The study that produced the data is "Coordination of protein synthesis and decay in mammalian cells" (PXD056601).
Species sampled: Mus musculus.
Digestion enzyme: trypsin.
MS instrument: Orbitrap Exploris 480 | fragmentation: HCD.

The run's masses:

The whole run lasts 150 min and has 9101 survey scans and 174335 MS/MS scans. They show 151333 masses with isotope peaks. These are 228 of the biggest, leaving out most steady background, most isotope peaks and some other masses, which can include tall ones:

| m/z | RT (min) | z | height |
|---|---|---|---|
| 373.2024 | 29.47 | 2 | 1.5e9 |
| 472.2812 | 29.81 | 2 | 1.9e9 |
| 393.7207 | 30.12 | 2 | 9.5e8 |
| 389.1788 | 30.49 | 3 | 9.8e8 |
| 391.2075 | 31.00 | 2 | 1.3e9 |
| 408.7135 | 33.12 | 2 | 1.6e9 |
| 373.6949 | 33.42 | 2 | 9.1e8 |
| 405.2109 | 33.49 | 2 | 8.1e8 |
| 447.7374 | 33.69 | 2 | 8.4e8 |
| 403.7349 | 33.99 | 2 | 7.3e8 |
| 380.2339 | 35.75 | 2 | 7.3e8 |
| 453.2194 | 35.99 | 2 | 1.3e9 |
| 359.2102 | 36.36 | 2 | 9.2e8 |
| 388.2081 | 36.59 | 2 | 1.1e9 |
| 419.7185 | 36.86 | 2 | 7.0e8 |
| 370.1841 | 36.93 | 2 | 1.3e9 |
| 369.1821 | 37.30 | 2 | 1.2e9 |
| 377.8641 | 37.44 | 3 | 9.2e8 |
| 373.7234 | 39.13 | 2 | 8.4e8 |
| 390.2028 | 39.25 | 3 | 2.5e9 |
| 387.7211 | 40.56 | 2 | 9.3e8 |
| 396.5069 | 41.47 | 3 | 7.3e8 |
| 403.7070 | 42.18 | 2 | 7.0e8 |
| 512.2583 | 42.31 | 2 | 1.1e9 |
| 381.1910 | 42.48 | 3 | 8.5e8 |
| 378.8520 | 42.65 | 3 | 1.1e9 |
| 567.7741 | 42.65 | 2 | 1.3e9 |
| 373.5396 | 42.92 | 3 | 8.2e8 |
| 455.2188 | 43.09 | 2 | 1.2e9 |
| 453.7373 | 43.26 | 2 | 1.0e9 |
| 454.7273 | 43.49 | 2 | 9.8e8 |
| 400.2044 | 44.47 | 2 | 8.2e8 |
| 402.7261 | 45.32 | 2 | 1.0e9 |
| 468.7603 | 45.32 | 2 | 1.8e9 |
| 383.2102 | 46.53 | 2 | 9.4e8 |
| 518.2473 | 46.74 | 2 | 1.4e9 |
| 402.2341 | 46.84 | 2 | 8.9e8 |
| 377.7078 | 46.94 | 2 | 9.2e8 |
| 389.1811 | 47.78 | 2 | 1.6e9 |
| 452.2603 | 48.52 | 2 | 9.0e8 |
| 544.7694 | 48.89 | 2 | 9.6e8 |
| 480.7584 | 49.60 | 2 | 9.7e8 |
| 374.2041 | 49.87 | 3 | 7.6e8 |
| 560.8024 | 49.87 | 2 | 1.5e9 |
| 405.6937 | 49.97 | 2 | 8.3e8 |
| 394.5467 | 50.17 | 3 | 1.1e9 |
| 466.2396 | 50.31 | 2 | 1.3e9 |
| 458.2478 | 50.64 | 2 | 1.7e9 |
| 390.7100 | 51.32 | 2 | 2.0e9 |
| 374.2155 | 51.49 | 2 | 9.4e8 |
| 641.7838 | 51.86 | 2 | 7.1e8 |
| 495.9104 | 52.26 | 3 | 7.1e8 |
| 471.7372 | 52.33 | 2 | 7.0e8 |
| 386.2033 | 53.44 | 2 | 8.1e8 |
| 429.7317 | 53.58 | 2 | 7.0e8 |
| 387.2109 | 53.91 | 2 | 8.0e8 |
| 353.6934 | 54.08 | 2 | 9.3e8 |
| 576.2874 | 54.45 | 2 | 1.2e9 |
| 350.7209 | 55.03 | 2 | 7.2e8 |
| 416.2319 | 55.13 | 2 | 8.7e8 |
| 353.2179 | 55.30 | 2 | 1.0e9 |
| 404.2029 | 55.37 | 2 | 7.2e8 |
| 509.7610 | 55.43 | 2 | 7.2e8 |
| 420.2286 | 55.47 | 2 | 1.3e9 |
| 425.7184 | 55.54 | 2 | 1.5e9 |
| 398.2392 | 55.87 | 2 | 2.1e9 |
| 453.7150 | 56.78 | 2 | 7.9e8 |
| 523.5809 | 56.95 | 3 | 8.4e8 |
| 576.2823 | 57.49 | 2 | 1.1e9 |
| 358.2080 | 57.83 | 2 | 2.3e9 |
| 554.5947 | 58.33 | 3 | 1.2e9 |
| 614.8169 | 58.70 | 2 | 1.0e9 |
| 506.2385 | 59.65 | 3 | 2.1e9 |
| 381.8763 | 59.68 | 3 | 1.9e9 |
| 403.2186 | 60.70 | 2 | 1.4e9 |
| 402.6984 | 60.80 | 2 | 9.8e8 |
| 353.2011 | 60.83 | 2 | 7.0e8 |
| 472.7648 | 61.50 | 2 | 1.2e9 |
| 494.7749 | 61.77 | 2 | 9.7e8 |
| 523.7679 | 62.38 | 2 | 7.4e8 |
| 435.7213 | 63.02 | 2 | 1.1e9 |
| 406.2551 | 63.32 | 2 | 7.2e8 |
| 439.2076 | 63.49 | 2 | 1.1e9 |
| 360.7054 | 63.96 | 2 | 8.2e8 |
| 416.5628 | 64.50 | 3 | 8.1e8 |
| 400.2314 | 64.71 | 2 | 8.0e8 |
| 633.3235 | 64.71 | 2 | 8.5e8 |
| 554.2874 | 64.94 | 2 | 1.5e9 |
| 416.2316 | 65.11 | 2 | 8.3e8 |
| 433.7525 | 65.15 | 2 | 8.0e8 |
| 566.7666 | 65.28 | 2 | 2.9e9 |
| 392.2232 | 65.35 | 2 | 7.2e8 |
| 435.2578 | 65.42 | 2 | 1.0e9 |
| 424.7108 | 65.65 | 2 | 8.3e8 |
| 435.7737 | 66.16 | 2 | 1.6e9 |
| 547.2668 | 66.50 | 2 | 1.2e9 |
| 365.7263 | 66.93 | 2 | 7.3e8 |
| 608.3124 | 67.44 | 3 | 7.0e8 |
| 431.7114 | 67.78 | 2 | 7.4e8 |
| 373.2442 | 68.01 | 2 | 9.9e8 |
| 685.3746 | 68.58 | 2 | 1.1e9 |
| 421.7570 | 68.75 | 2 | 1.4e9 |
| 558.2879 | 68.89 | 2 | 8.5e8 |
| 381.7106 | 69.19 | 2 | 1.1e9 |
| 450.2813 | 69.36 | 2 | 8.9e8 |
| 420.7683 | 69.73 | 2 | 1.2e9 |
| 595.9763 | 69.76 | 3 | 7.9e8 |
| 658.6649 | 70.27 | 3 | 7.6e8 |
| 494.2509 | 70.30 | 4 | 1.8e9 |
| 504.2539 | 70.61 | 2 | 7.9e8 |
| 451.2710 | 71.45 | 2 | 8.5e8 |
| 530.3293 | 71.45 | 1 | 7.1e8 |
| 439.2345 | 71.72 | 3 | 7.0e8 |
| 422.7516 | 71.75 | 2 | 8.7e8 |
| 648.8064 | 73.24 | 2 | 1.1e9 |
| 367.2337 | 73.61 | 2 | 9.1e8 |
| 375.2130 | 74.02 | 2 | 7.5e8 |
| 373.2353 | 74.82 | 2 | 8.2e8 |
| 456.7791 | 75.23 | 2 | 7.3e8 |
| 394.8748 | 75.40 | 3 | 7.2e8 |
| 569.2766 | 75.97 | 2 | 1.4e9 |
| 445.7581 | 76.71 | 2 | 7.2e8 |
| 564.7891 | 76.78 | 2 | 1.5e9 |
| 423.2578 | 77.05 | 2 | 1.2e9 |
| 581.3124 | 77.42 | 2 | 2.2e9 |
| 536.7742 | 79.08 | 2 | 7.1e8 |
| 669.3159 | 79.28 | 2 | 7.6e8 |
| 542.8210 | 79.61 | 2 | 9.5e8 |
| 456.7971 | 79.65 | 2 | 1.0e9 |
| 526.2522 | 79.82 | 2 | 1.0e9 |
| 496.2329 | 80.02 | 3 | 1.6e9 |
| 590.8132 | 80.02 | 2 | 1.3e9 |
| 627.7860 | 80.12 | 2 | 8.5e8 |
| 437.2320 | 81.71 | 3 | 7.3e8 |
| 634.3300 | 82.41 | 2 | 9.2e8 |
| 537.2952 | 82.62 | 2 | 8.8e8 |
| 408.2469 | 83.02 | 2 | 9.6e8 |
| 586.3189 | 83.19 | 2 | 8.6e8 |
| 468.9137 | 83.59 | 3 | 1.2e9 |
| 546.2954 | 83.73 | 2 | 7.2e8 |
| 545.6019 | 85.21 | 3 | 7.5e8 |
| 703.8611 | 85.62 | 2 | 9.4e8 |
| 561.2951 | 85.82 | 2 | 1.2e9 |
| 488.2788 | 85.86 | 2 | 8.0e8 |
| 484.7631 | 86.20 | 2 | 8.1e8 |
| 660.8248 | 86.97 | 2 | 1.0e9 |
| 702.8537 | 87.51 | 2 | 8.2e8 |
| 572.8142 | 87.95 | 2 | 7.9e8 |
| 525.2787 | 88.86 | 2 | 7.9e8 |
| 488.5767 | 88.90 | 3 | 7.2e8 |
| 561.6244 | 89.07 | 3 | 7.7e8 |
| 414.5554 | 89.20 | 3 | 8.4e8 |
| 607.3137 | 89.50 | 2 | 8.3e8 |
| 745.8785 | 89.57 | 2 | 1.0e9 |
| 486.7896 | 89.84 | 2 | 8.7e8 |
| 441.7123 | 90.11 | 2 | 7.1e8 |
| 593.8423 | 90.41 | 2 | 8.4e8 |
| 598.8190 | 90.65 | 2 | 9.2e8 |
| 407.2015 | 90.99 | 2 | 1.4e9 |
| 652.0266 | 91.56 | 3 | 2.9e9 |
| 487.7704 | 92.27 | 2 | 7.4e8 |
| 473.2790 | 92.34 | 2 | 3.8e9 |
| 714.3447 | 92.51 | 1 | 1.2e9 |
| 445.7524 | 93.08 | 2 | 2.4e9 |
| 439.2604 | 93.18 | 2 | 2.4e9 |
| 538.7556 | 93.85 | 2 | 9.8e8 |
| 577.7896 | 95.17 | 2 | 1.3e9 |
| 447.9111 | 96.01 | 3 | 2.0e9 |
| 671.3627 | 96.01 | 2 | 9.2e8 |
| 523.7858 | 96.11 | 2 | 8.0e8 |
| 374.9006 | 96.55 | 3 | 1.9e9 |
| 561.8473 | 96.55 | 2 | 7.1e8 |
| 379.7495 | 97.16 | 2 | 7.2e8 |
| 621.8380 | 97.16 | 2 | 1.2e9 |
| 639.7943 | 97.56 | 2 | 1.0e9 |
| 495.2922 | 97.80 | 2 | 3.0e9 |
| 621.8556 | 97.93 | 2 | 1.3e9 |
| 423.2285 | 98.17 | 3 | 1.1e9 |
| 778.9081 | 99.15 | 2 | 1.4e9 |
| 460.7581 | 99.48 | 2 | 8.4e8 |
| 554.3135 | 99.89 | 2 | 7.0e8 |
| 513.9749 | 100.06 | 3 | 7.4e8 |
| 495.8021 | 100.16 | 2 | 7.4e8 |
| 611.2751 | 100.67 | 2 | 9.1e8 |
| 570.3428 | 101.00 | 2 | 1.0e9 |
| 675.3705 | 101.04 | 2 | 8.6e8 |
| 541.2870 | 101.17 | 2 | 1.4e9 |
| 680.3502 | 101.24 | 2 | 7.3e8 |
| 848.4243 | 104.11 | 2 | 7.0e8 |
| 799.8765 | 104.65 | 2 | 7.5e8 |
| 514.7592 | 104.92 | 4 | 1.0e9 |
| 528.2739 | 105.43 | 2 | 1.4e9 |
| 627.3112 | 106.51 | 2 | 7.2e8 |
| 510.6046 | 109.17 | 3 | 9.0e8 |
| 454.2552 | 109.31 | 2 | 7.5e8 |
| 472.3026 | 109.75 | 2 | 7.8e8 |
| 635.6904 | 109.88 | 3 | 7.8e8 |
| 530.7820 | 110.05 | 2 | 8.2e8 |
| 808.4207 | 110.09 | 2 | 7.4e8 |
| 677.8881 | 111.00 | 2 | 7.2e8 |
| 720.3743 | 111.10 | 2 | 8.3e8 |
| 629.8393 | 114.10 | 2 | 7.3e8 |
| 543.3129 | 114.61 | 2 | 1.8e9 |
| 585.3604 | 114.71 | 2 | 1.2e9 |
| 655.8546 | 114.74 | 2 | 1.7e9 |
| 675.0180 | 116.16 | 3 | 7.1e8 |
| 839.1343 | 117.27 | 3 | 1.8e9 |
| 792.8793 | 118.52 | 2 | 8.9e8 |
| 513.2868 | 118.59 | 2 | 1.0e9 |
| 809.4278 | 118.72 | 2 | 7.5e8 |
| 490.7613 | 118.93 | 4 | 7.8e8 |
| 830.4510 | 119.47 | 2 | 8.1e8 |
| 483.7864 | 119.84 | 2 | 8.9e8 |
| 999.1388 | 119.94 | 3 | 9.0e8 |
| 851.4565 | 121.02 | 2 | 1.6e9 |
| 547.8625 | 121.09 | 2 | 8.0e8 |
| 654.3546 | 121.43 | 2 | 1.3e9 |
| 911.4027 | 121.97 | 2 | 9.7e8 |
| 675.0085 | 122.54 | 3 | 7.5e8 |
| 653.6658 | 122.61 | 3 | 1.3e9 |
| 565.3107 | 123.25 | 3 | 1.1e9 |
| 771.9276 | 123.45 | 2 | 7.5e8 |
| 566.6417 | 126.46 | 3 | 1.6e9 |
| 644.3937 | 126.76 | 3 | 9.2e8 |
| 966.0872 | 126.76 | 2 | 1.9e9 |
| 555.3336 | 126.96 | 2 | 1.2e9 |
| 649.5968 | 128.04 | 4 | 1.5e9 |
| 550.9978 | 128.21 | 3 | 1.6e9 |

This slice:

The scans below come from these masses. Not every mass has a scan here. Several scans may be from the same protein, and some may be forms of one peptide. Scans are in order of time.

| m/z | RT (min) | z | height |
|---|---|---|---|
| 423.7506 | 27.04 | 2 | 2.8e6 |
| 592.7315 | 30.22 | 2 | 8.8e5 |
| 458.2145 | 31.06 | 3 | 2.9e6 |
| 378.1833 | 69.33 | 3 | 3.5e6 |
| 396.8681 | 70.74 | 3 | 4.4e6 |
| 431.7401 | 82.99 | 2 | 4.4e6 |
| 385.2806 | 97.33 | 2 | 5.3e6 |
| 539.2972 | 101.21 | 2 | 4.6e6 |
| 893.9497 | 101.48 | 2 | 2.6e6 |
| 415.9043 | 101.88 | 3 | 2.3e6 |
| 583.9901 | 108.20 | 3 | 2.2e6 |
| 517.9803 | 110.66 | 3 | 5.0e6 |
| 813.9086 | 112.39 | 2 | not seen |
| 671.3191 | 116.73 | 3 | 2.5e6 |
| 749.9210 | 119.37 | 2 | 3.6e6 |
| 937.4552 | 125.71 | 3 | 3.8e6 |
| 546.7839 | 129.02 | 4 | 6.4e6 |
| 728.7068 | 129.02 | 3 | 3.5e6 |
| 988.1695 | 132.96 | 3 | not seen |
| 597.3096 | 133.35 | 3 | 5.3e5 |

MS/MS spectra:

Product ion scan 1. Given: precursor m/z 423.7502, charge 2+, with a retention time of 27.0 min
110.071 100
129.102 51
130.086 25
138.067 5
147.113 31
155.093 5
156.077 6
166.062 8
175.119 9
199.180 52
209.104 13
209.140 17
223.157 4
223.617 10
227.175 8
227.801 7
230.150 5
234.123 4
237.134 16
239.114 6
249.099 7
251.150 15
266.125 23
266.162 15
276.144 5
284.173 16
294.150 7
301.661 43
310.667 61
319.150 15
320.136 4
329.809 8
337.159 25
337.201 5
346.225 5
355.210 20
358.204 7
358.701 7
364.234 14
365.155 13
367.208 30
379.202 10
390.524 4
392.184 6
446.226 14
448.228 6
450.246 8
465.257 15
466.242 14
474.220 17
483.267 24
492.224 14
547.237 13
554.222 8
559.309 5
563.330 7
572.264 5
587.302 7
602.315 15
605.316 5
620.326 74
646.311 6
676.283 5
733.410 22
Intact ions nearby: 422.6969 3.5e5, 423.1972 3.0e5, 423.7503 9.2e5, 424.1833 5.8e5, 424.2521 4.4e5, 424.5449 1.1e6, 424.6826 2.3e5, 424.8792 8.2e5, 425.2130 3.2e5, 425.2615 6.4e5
Matched peaks:
* 110.07 = imm H
* 129.10 = y1-H2O
* 130.09 = y1-NH3
* 147.11 = y1
* 199.18 = a2
* 209.10 = int(AH)
* 223.16 = int(LH-CO)
* 227.18 = b2
* 251.15 = int(LH)
* 266.13 = int(HQ)
* 266.16 = y2-H2O
* 284.17 = y2
* 310.67 = y5^2
* 337.20 = y3-H2O
* 346.23 = b3-H2O
* 355.21 = y3
* 364.23 = b3
* 367.21 = y6^2
* 450.25 = int(LHQA)
* 465.26 = y4-H2O
* 466.24 = y4-NH3
* 474.22 = int(HQAH)
* 483.27 = y4
* 563.33 = b5
* 620.33 = y5
* 733.41 = y6
Ranked matches:
  ILHQAHK: 99%
Protein: UPF0538 protein C2orf76 homolog (Q9CRW3)

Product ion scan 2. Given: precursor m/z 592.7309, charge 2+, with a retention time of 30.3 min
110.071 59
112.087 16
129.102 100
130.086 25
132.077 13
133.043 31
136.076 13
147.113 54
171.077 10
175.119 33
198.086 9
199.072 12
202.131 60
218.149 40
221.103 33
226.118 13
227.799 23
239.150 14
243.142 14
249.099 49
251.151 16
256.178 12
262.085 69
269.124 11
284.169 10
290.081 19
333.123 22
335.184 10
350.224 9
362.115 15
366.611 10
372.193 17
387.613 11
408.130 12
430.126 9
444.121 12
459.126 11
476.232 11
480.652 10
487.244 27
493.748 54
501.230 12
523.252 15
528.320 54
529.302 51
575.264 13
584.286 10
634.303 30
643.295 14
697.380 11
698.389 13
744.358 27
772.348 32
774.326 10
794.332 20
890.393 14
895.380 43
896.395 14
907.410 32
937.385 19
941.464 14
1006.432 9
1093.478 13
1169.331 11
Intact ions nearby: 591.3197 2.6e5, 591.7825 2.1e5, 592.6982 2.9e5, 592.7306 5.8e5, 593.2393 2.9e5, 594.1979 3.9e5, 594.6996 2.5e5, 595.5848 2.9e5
Matched peaks:
* 129.10 = y1-H2O
* 130.09 = y1-NH3
* 133.04 = a1
* 147.11 = y1
* 218.15 = y2
* 262.09 = a2
* 290.08 = b2
* 476.23 = y4
* 634.30 = y6
* 794.33 = y7
* 895.38 = y8
Ranked matches:
  C[Carbamidomethyl]ETC[Carbamidomethyl]GTEEAK: 99%
Protein: Box C/D snoRNA protein 1 (Znhit6, Q3UFB2)

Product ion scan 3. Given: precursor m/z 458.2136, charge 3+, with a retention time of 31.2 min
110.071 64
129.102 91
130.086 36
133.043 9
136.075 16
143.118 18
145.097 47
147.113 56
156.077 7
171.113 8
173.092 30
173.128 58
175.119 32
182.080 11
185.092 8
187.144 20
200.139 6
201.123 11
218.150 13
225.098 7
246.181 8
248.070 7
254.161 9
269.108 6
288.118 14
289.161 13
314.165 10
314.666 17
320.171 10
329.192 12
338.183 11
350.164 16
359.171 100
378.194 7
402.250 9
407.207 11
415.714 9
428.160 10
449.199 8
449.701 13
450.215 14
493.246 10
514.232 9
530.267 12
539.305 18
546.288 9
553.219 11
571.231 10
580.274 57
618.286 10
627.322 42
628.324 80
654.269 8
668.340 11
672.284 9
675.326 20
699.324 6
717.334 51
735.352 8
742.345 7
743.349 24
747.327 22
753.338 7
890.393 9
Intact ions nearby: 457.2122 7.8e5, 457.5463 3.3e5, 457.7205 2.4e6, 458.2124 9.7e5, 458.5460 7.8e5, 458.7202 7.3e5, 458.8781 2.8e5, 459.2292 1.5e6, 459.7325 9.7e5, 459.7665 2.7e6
Matched peaks:
* 110.07 = imm H
* 175.12 = y1
* 187.14 = a2
* 289.16 = y2
* 314.67 = y5-H2O^2
* 514.23 = y8^2
* 571.23 = y9-NH3^2
* 628.32 = y5-H2O
* 890.39 = y7
Ranked matches:
  TIMHDENKDNR: 90%
Protein: Dedicator of cytokinesis protein 1 (Dock1, Q8BUR4)

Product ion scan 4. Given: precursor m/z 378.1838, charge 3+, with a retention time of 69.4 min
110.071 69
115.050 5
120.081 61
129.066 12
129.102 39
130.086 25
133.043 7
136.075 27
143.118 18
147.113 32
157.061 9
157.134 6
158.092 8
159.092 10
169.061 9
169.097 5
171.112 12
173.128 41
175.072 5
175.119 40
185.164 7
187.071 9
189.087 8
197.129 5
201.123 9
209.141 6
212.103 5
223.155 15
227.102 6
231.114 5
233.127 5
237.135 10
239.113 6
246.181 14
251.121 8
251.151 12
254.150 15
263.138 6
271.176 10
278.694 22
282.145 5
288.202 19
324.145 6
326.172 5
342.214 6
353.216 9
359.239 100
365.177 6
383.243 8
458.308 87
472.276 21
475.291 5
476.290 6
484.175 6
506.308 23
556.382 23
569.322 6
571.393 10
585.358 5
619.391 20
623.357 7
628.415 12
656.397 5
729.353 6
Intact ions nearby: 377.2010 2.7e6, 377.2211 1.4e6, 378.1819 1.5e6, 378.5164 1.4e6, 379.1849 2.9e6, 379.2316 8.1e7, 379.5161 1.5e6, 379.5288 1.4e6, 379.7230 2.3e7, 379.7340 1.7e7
Matched peaks:
* 110.07 = imm H
* 120.08 = imm F
* 129.10 = y1-H2O
* 130.09 = y1-NH3
* 133.04 = imm C(cam)
* 147.11 = y1
* 159.09 = imm W
* 239.11 = b2-H2O
* 246.18 = y2
* 365.18 = y5^2
* 383.24 = y3
* 484.18 = int(C[Carbamidomethyl]WH)
* 569.32 = y4
* 729.35 = y5
Ranked matches:
  QQFC[Carbamidomethyl]WHVK: 99%
Protein: Box C/D snoRNA protein 1 (Znhit6, Q3UFB2)

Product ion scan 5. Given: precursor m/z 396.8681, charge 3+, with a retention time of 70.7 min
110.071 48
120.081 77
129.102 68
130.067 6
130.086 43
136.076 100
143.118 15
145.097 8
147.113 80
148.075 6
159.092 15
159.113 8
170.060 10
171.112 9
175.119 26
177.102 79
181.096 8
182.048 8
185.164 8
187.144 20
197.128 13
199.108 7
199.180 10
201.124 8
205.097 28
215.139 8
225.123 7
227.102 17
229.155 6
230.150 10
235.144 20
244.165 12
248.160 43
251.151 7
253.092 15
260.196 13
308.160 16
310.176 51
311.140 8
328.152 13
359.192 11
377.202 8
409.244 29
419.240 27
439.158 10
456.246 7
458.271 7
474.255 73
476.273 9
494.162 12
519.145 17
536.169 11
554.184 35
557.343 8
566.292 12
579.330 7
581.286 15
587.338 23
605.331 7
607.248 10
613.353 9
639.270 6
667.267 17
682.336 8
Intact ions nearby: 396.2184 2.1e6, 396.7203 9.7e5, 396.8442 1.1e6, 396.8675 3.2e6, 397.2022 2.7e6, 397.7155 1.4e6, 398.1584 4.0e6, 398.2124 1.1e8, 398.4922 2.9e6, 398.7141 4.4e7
Matched peaks:
* 110.07 = imm H
* 129.10 = y1-H2O
* 130.09 = y1-NH3
* 136.08 = imm Y
* 147.11 = y1
* 310.18 = y2
* 409.24 = y3
* 439.16 = b4
* 536.17 = b5-H2O
* 554.18 = b5
* 639.27 = a6
* 667.27 = b6
Ranked matches:
  DGEHDLIVYK: 99%
Protein: Dedicator of cytokinesis protein 1 (Dock1, Q8BUR4)

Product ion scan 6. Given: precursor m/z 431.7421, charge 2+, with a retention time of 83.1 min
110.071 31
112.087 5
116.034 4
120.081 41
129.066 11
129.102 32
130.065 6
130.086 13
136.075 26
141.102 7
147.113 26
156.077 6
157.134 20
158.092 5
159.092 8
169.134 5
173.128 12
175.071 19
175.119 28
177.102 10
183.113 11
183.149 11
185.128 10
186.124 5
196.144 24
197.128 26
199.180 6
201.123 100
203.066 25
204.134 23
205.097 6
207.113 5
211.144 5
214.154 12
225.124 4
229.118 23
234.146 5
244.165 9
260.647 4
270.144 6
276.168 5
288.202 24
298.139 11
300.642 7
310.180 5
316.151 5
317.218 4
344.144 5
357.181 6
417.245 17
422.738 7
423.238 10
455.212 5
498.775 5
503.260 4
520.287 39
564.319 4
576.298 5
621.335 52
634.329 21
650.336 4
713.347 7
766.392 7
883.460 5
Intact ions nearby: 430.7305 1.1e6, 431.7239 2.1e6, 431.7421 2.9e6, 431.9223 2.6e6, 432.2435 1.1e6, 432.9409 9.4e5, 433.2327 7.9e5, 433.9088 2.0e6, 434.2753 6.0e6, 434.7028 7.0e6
Matched peaks:
* 112.09 = imm R-NH3
* 120.08 = imm F
* 158.09 = y1-NH3
* 175.12 = y1
* 214.15 = a2
* 225.12 = b2-NH3
* 288.20 = y2
* 417.25 = y3
* 422.74 = precursor-H2O^2
* 564.32 = y4
* 621.34 = y5
Ranked matches:
  QIGFEIR: 99%
Protein: Dedicator of cytokinesis protein 1 (Dock1, Q8BUR4)

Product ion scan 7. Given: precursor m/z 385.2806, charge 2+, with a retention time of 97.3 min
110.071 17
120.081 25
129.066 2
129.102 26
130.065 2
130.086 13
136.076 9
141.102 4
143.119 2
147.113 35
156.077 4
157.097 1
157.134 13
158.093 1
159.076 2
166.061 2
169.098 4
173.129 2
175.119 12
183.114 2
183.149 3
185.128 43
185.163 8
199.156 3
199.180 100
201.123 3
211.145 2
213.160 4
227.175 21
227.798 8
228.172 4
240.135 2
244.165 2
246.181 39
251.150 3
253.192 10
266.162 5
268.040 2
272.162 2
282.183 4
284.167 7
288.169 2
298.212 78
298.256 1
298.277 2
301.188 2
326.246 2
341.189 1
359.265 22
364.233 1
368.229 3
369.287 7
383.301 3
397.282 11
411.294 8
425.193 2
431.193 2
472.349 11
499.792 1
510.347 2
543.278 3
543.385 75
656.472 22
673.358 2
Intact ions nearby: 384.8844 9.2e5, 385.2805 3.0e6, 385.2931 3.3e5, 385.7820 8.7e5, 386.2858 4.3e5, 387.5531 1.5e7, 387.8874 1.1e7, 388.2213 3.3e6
Matched peaks:
* 129.10 = y1-H2O
* 130.09 = y1-NH3
* 147.11 = y1
* 157.13 = int(IA-CO)
* 185.13 = int(IA)
* 185.16 = int(LV-CO)
* 199.18 = a2
* 213.16 = int(LV)
* 227.18 = b2
* 228.17 = y2-H2O
* 246.18 = y2
* 298.21 = b3
* 326.25 = int(LLV)
* 359.27 = y3
* 383.30 = a4
* 397.28 = int(ALLV)
* 411.29 = b4
* 472.35 = y4
* 543.39 = y5
* 656.47 = y6
Ranked matches:
  LIALLVK: 99%
Protein: CCR4-NOT transcription complex subunit 1 (Cnot1, Q6ZQ08) (or a close relative)

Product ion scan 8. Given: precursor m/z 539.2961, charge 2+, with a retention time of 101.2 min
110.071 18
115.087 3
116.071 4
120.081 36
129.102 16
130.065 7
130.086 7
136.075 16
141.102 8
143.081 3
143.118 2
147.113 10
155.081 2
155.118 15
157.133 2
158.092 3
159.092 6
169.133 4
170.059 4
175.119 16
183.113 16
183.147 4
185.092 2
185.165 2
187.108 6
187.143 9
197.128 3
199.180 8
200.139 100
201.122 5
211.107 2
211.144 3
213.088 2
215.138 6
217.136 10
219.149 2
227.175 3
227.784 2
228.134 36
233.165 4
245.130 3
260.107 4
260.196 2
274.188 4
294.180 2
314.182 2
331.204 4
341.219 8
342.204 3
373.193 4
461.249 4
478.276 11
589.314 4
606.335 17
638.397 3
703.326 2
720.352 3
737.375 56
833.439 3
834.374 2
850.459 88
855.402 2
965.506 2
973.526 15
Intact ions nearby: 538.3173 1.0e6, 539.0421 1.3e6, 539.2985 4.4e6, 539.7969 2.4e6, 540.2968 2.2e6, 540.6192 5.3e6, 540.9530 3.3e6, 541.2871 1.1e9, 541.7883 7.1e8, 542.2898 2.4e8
Matched peaks:
* 120.08 = imm F
* 158.09 = y1-NH3
* 175.12 = y1
* 199.18 = int(II-CO)
* 200.14 = a2
* 211.11 = b2-NH3
* 217.14 = int(IM-CO)
* 227.18 = int(II)
* 228.13 = b2
* 245.13 = int(IM)
* 260.11 = int(MQ)
* 274.19 = y2
* 314.18 = y3-NH3
* 341.22 = b3
* 373.19 = int(IMQ)
* 461.25 = y4-NH3
* 478.28 = y4
* 589.31 = y5-NH3
* 606.34 = y5
* 720.35 = y6-NH3
* 737.38 = y6
* 833.44 = y7-NH3
* 850.46 = y7
Ranked matches:
  NIIMQFGVR: 99%
Protein: CCR4-NOT transcription complex subunit 1 (Cnot1, Q6ZQ08)

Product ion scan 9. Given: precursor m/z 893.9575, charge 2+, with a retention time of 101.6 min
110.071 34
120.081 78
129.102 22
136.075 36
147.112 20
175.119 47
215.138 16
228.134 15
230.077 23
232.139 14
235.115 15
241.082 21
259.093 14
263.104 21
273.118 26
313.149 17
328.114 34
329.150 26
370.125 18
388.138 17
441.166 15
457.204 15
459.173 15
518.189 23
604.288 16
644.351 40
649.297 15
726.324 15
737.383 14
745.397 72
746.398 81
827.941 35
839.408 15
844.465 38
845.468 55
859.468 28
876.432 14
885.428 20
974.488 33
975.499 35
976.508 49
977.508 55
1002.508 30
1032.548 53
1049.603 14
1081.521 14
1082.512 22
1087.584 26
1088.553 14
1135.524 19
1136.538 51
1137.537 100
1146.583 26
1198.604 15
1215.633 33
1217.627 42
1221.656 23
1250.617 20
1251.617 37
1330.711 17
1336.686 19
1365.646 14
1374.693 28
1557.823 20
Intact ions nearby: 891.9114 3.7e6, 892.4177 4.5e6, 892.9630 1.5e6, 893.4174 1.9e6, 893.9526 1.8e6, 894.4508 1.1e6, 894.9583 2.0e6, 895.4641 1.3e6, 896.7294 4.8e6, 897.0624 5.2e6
Matched peaks:
* 120.08 = imm F
* 175.12 = y1
* 230.08 = b2
* 457.20 = b4
* 1032.55 = y9
* 1146.58 = y10
* 1217.63 = y11
* 1330.71 = y12
Ranked matches:
  NDVQIANPAFIQDSVR: 90%
Protein: Protein mono-ADP-ribosyltransferase PARP4 (Parp4, E9PYK3)

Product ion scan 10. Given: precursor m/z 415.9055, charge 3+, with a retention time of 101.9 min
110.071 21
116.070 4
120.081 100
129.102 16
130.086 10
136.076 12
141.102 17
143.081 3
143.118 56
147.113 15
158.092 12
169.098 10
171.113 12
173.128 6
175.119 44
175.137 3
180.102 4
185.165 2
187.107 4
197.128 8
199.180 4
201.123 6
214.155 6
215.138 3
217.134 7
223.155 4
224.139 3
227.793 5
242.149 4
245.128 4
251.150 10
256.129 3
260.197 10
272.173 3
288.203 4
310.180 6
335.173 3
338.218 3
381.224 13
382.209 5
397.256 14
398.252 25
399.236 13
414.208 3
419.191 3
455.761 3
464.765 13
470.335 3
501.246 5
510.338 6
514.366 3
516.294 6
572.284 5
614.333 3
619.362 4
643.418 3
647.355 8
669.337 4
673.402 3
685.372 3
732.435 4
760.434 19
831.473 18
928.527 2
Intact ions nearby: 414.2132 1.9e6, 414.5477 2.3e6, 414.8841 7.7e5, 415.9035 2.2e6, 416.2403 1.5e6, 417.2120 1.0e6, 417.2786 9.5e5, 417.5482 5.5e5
Matched peaks:
* 110.07 = imm H
* 120.08 = imm F
* 129.10 = y1-H2O
* 130.09 = y1-NH3
* 136.08 = imm Y
* 141.10 = int(PA-CO)
* 143.12 = a2
* 147.11 = y1
* 169.10 = int(PA)
* 171.11 = b2
* 217.13 = int(FP-CO)
* 223.16 = int(IH-CO)
* 245.13 = int(FP)
* 251.15 = int(IH)
* 256.13 = int(PAS)
* 260.20 = y2
* 310.18 = y8^3
* 397.26 = y3
* 419.19 = int(PASY)
* 455.76 = y8-H2O^2
* 464.77 = y8^2
* 501.25 = int(SYIH)
* 510.34 = y4
* 669.34 = int(PASYIH)
* 673.40 = y5
* 760.43 = y6
* 831.47 = y7
* 928.53 = y8
Ranked matches:
  GIFPASYIHLK: 99%
Protein: Dedicator of cytokinesis protein 1 (Dock1, Q8BUR4)

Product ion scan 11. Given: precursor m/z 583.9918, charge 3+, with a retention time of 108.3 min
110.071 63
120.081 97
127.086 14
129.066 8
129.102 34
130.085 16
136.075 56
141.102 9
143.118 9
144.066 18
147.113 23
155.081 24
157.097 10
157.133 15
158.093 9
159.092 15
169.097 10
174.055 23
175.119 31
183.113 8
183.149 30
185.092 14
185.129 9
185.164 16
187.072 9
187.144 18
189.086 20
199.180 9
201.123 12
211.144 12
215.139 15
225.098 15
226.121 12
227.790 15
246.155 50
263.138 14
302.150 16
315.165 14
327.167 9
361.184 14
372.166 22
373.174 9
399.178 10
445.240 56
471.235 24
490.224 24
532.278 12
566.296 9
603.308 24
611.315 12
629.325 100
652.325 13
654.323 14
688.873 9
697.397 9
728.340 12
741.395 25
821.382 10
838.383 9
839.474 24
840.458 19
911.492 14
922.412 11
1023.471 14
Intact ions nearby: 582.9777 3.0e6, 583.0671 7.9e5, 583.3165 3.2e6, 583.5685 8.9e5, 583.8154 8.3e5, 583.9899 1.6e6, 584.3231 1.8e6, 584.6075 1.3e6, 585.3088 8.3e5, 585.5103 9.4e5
Matched peaks:
* 120.08 = imm F
* 127.09 = a2
* 129.10 = y1-H2O
* 130.09 = y1-NH3
* 147.11 = y1
* 155.08 = b2
* 302.15 = b3
* 315.17 = y6^2
* 327.17 = int(PASA)
* 445.24 = y4
* 532.28 = y5
* 611.32 = y6-H2O
* 629.33 = y6
* 741.40 = b8
* 839.47 = y8
* 840.46 = b9
* 911.49 = b10
Ranked matches:
  GPFLPASAVAPIPSPSNK: 99%
Protein: FAST kinase domain-containing protein 4 (Tbrg4, Q91YM4)

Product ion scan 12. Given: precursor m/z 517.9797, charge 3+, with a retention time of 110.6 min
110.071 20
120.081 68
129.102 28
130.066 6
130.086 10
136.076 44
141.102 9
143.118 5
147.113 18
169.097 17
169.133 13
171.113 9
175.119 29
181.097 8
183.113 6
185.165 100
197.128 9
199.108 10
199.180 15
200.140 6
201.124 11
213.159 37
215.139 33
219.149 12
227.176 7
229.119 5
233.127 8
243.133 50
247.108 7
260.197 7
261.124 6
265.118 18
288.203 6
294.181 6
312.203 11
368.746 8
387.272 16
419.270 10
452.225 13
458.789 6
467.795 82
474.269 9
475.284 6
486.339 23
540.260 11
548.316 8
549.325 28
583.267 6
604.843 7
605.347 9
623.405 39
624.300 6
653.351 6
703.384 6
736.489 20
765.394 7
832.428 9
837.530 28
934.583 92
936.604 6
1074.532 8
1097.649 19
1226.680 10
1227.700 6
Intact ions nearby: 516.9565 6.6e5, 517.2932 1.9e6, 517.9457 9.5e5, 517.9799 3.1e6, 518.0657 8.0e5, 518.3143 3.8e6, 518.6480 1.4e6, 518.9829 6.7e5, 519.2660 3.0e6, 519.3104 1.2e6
Matched peaks:
* 110.07 = imm H
* 136.08 = imm Y
* 171.11 = int(PT-CO)
* 175.12 = y1
* 181.10 = int(PT-H2O)
* 185.17 = a2
* 197.13 = int(TL-H2O)
* 199.11 = int(PT)
* 199.18 = int(II-CO)
* 213.16 = b2
* 215.14 = int(TL)
* 227.18 = int(II)
* 233.13 = int(YP-CO)
* 243.13 = int(IE)
* 261.12 = int(YP)
* 288.20 = y2
* 312.20 = y5^2
* 368.75 = y6^2
* 387.27 = y3
* 419.27 = y7^2
* 458.79 = y8-H2O^2
* 467.80 = y8^2
* 486.34 = y4
* 548.32 = int(PTLHV)
* 549.33 = y9^2
* 604.84 = y10-H2O^2
* 605.35 = y10-H2O^2 iso1
* 623.41 = y5
* 736.49 = y6
* 837.53 = y7
* 934.58 = y8
* 1097.65 = y9
* 1226.68 = y10
Ranked matches:
  VIIEYPTLHVVLR: 99%
Protein: Box C/D snoRNA protein 1 (Znhit6, Q3UFB2)

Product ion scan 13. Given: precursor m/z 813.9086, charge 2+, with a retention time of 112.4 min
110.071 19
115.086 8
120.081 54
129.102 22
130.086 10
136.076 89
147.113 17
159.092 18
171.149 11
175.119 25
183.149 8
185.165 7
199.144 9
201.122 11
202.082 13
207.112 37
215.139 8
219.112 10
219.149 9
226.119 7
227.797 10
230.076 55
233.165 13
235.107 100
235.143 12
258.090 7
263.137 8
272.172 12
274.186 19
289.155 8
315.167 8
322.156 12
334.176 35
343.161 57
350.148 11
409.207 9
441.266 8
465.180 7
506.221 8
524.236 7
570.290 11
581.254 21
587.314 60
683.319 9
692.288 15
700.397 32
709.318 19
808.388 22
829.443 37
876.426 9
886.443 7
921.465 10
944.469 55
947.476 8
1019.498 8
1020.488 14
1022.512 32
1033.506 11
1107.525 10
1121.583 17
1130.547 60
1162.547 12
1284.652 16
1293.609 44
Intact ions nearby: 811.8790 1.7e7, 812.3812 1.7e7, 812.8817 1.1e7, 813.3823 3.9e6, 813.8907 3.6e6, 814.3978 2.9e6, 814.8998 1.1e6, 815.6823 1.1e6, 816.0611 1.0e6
Matched peaks:
* 120.08 = imm F
* 129.10 = y1-H2O
* 130.09 = y1-NH3
* 136.08 = imm Y
* 147.11 = y1
* 202.08 = a2
* 230.08 = b2
* 315.17 = a3
* 343.16 = b3
* 409.21 = y3
* 506.22 = b4
* 524.24 = y4
* 581.25 = y5
* 692.29 = y6-NH3
* 709.32 = y6
* 808.39 = y7
* 921.47 = y8
* 1022.51 = y9
* 1121.58 = y10
* 1284.65 = y11
Ranked matches:
  NDIYVTLVQGDFDK: 90%
Protein: Dedicator of cytokinesis protein 1 (Dock1, Q8BUR4)

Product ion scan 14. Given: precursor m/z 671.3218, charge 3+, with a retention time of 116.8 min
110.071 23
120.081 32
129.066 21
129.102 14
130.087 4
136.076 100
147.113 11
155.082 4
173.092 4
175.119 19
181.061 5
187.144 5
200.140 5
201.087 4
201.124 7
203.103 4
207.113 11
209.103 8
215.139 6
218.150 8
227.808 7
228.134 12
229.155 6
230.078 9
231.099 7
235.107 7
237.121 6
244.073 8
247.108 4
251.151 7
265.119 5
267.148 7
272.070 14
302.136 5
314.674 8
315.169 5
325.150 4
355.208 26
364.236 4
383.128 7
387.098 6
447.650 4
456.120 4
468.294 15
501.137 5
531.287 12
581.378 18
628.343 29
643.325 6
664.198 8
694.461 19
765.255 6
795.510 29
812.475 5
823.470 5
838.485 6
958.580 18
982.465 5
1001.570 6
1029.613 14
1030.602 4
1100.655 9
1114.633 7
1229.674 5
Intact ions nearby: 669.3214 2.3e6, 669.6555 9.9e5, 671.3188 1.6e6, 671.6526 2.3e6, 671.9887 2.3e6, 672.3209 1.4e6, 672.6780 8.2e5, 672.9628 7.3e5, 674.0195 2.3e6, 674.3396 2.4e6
Matched peaks:
* 110.07 = imm H
* 129.10 = y1-H2O
* 130.09 = y1-NH3
* 136.08 = imm Y
* 147.11 = y1
* 173.09 = int(EA-CO)
* 187.14 = int(TL-CO)
* 200.14 = y2-H2O
* 201.09 = int(EA)
* 201.12 = y2-NH3
* 203.10 = int(TE-CO)
* 207.11 = int(AY-CO)
* 209.10 = int(HA)
* 215.14 = int(TL)
* 218.15 = y2
* 230.08 = int(DN)
* 231.10 = int(TE)
* 235.11 = int(AY)
* 247.11 = int(YT-H2O)
* 251.15 = int(LH)
* 265.12 = int(YT)
* 272.07 = b2-H2O
* 302.14 = int(TEA)
* 355.21 = y3
* 364.24 = int(LLH)
* 387.10 = b3-H2O
* 468.29 = y4
* 501.14 = b4-H2O
* 581.38 = y5
* 664.20 = b5-H2O
* 694.46 = y6
* 765.26 = b6-H2O
* 795.51 = y7
* 958.58 = y8
* 1029.61 = y9
* 1100.66 = y10
Ranked matches:
  EC[Carbamidomethyl]DNYTEAAYTLLLHAK: 99%
Protein: Dedicator of cytokinesis protein 1 (Dock1, Q8BUR4)

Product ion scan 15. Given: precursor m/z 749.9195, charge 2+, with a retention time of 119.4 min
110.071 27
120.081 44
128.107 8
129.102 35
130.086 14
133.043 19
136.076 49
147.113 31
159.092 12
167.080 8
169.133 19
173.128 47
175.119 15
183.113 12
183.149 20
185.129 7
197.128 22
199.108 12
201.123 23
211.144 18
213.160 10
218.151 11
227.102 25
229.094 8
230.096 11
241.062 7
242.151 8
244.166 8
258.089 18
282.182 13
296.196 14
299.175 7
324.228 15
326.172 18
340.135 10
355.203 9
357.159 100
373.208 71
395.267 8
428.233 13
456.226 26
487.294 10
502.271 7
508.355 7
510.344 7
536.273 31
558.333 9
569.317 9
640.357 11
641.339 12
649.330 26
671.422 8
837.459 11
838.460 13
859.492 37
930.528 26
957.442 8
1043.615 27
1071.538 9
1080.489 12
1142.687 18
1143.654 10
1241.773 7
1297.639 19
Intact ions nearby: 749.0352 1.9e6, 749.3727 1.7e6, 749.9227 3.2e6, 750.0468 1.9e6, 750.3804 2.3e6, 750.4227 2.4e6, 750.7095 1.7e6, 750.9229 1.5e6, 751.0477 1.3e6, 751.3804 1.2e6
Matched peaks:
* 129.10 = y1-H2O
* 130.09 = y1-NH3
* 133.04 = a1
* 136.08 = imm Y
* 147.11 = y1
* 169.13 = int(PV-CO)
* 183.15 = int(PL-CO)
* 185.13 = int(LA)
* 197.13 = int(PV)
* 199.11 = int(PE-CO)
* 211.14 = int(PL)
* 213.16 = int(VL)
* 227.10 = int(PE)
* 230.10 = a2
* 258.09 = b2
* 282.18 = int(LAP)
* 296.20 = int(PVV)
* 324.23 = int(PLL)
* 355.20 = y3-H2O
* 357.16 = b3
* 373.21 = y3
* 395.27 = int(LAPL)
* 428.23 = a4
* 456.23 = b4
* 487.29 = int(PLLY)
* 536.27 = y4
* 569.32 = b5
* 640.36 = b6
* 859.49 = y7
* 930.53 = y8
* 1043.62 = y9
* 1142.69 = y10
Ranked matches:
  C[Carbamidomethyl]PVVLAPLLYPEK: 99%
Protein: CCR4-NOT transcription complex subunit 1 (Cnot1, Q6ZQ08)

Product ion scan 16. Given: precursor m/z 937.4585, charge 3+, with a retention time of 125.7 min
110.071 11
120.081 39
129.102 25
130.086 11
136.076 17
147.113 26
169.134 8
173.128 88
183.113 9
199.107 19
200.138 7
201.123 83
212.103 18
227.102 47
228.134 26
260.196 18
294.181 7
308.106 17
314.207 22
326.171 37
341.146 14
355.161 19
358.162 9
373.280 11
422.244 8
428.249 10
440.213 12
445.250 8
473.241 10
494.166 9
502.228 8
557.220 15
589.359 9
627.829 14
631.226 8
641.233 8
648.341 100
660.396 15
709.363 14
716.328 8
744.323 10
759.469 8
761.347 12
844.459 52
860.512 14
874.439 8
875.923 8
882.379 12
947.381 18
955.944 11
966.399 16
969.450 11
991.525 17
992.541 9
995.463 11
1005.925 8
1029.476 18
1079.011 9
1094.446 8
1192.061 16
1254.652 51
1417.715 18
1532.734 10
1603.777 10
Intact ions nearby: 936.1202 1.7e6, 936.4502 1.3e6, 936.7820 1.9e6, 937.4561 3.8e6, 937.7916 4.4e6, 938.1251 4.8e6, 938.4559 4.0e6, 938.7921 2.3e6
Matched peaks:
* 110.07 = imm H
* 120.08 = imm F
* 129.10 = y1-H2O
* 130.09 = y1-NH3
* 136.08 = imm Y
* 147.11 = y1
* 173.13 = a2
* 183.11 = b2-H2O
* 199.11 = int(PE-CO)
* 200.14 = int(IN-CO)
* 201.12 = b2
* 212.10 = int(NP)
* 227.10 = int(PE)
* 228.13 = int(IN)
* 260.20 = y2
* 308.11 = int(FC[Carbamidomethyl])
* 314.21 = b3
* 326.17 = int(PEV)
* 341.15 = int(NPE)
* 373.28 = y3
* 422.24 = y8-NH3^2
* 428.25 = b4
* 440.21 = int(NPEV)
* 473.24 = int(PEVF)
* 494.17 = int(C[Carbamidomethyl]FAD)
* 589.36 = y5
* 627.83 = y11^2
* 660.40 = y6
* 709.36 = y12^2
* 759.47 = y7
* 860.51 = y8
* 875.92 = y15^2
* 955.94 = y16^2
* 1029.48 = y17^2
* 1079.01 = y18^2
* 1192.06 = y20^2
* 1254.65 = y11
* 1417.72 = y12
* 1532.73 = y13
* 1603.78 = y14
Ranked matches:
  SLINPEVFC[Carbamidomethyl]FADYPC[Carbamidomethyl]HTVATDILK: 99%
Protein: CCR4-NOT transcription complex subunit 1 (Cnot1, Q6ZQ08)

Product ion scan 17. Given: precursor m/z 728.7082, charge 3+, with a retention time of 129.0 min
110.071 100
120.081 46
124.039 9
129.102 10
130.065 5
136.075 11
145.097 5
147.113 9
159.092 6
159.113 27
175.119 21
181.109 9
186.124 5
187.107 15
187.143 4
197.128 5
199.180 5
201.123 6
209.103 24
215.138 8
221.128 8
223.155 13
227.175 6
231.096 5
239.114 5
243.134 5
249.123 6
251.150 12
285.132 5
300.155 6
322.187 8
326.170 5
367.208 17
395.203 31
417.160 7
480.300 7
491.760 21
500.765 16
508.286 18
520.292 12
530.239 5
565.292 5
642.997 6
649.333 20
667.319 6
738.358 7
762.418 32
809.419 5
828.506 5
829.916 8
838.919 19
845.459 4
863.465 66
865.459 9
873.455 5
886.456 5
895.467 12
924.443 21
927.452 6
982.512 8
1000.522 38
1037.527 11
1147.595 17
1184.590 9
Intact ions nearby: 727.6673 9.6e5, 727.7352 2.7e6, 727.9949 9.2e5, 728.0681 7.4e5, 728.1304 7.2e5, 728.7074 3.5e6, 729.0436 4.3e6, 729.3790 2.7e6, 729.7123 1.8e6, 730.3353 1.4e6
Matched peaks:
* 110.07 = imm H
* 120.08 = imm F
* 159.11 = a2
* 175.12 = y1
* 181.11 = int(AH-CO)
* 187.11 = b2
* 187.14 = int(IT-CO)
* 197.13 = int(IT-H2O)
* 209.10 = int(AH)
* 215.14 = int(IT)
* 223.16 = int(HI-CO)
* 231.10 = int(TE)
* 239.11 = int(HT)
* 243.13 = int(IE)
* 251.15 = int(HI)
* 285.13 = int(FH)
* 300.16 = int(ADL)
* 322.19 = int(AHI)
* 367.21 = a4
* 395.20 = b4
* 417.16 = int(TEAD)
* 491.76 = y8-H2O^2
* 500.77 = y8^2
* 508.29 = b5
* 520.29 = y4
* 565.29 = y9-H2O^2
* 643.00 = y16^3
* 649.33 = y5
* 762.42 = y6
* 809.42 = b8
* 829.92 = y14-H2O^2
* 838.92 = y14^2
* 845.46 = y7-H2O
* 863.47 = y7
* 886.46 = y15-H2O^2
* 895.47 = y15^2
* 924.44 = b9
* 982.51 = y8-H2O
* 1000.52 = y8
* 1037.53 = b10
* 1147.60 = y9
* 1184.59 = b11
Ranked matches:
  SVAHITEADLFHTIETLMR: 99%
Protein: CCR4-NOT transcription complex subunit 1 (Cnot1, Q6ZQ08)

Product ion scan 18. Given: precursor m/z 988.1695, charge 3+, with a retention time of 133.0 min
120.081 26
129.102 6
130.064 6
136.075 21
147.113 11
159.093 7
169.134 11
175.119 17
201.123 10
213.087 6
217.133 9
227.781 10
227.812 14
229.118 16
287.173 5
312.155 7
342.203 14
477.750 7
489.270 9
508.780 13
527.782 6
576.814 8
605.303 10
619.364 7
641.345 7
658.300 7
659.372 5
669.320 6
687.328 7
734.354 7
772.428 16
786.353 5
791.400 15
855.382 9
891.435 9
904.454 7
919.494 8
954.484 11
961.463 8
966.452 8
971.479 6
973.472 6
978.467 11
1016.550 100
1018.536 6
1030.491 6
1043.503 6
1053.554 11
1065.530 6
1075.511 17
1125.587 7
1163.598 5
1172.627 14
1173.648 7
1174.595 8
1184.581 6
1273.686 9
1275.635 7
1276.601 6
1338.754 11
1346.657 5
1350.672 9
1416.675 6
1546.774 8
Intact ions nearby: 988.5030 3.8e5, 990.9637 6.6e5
Matched peaks:
* 120.08 = imm F
* 175.12 = y1
* 605.30 = y7
* 669.32 = b7-H2O
* 687.33 = b7
* 734.35 = y8
* 904.45 = y10
* 954.48 = b10
* 961.46 = y11
* 1053.55 = b11
* 1075.51 = y12
* 1174.60 = y13
* 1275.64 = y14
* 1346.66 = y15
* 1416.68 = y16-NH3
Ranked matches:
  SPSQSSLPAVVVETFSATVNGAVEGSAGTGR: 90%
Protein: a variant or close relative of Myc box-dependent-interacting protein 1 (Bin1, O08539)

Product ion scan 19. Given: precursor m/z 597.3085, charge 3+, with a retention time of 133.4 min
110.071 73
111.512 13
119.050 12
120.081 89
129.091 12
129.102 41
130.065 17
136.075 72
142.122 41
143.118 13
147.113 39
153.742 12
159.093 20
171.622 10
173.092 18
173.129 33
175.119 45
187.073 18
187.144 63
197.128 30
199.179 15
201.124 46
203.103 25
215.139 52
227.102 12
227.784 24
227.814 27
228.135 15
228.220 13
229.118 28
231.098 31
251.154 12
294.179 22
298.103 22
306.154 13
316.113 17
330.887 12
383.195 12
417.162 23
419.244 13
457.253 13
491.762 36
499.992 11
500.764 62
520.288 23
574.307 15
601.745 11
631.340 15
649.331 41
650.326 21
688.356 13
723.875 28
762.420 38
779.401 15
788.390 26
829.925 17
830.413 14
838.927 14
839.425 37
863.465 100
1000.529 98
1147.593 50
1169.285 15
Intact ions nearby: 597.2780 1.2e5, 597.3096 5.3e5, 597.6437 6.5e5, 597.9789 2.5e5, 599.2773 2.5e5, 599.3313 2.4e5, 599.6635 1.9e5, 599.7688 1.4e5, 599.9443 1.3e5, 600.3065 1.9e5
Relative to scan 17, the neutral mass is about 394.20 Da lighter. The peaks in common include that scan's y4, y5, y6, y7, y8, y8^2, y9 and y14^2.
Matched peaks:
* 110.07 = imm H
* 120.08 = imm F
* 175.12 = y1
* 187.07 = int(AD)
* 187.14 = a2
* 197.13 = b2-H2O
* 201.12 = int(DL-CO)
* 203.10 = int(TE-CO)
* 215.14 = b2
* 229.12 = int(DL)
* 231.10 = int(TE)
* 298.10 = int(EAD-H2O)
* 306.15 = y2
* 316.11 = int(EAD)
* 417.16 = int(TEAD)
* 419.24 = y3
* 491.76 = y8-H2O^2
* 500.76 = y8^2
* 520.29 = y4
* 574.31 = y9^2
* 649.33 = y5
* 688.36 = y11^2
* 723.88 = y12^2
* 762.42 = y6
* 779.40 = y13-H2O^2
* 788.39 = y13^2
* 829.93 = y14-H2O^2
* 830.41 = y14-NH3^2
* 838.93 = y14^2
* 863.47 = y7
* 1000.53 = y8
* 1147.59 = y9
Ranked matches:
  ITEADLFHTIETLMR: 99%
Protein: CCR4-NOT transcription complex subunit 1 (Cnot1, Q6ZQ08)

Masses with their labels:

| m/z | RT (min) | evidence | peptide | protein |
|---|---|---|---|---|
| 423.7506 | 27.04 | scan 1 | ILHQAHK | UPF0538 protein C2orf76 homolog (Q9CRW3) |
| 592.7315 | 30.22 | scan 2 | C[Carbamidomethyl]ETC[Carbamidomethyl]GTEEAK | Znhit6 |
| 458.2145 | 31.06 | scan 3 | TIMHDENKDNR | Dock1 |
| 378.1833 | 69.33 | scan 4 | QQFC[Carbamidomethyl]WHVK | Znhit6 |
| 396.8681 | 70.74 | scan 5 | DGEHDLIVYK | Dock1 |
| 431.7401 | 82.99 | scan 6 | QIGFEIR | Dock1 |
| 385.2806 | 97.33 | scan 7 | LIALLVK | Cnot1 (or a close relative) |
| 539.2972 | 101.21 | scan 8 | NIIMQFGVR | Cnot1 |
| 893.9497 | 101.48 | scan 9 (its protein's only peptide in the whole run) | NDVQIANPAFIQDSVR | Parp4 (rests on one peptide) |
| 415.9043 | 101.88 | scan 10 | GIFPASYIHLK | Dock1 |
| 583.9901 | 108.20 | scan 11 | GPFLPASAVAPIPSPSNK | Tbrg4 |
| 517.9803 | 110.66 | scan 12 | VIIEYPTLHVVLR | Znhit6 |
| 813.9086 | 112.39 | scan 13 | NDIYVTLVQGDFDK | Dock1 |
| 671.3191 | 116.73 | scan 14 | EC[Carbamidomethyl]DNYTEAAYTLLLHAK | Dock1 |
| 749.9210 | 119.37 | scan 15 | C[Carbamidomethyl]PVVLAPLLYPEK | Cnot1 |
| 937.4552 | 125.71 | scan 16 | SLINPEVFC[Carbamidomethyl]FADYPC[Carbamidomethyl]HTVATDILK | Cnot1 |
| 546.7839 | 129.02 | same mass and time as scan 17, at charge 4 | SVAHITEADLFHTIETLMR | Cnot1 |
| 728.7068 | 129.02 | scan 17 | SVAHITEADLFHTIETLMR | Cnot1 |
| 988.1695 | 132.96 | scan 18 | SPSQSSLPAVVVETFSATVNGAVEGSAGTGR | a variant or close relative of Bin1 |
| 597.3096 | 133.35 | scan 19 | ITEADLFHTIETLMR | Cnot1 |

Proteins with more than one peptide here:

- Scans 2, 4 and 12: 3 peptides of Box C/D snoRNA protein 1 (Znhit6, Q3UFB2). These scans cover residues 211-220, 333-340 and 425-437 of its 460 residues.
- Scans 3, 5, 6, 10, 13 and 14: 6 peptides of Dedicator of cytokinesis protein 1 (Dock1, Q8BUR4). These scans cover residues 58-68, 426-439, 546-555, 1061-1067, 1186-1196 and 1229-1245 of its 1865 residues.
- Scans 7, 8, 15, 16, 17 and 19: 6 peptides of CCR4-NOT transcription complex subunit 1 (Cnot1, Q6ZQ08). These scans cover residues 219-231, 275-283, 412-435, 1774-1792 and 1941-1947 of its 2375 residues. 1 of the peptides could also come from a close relative.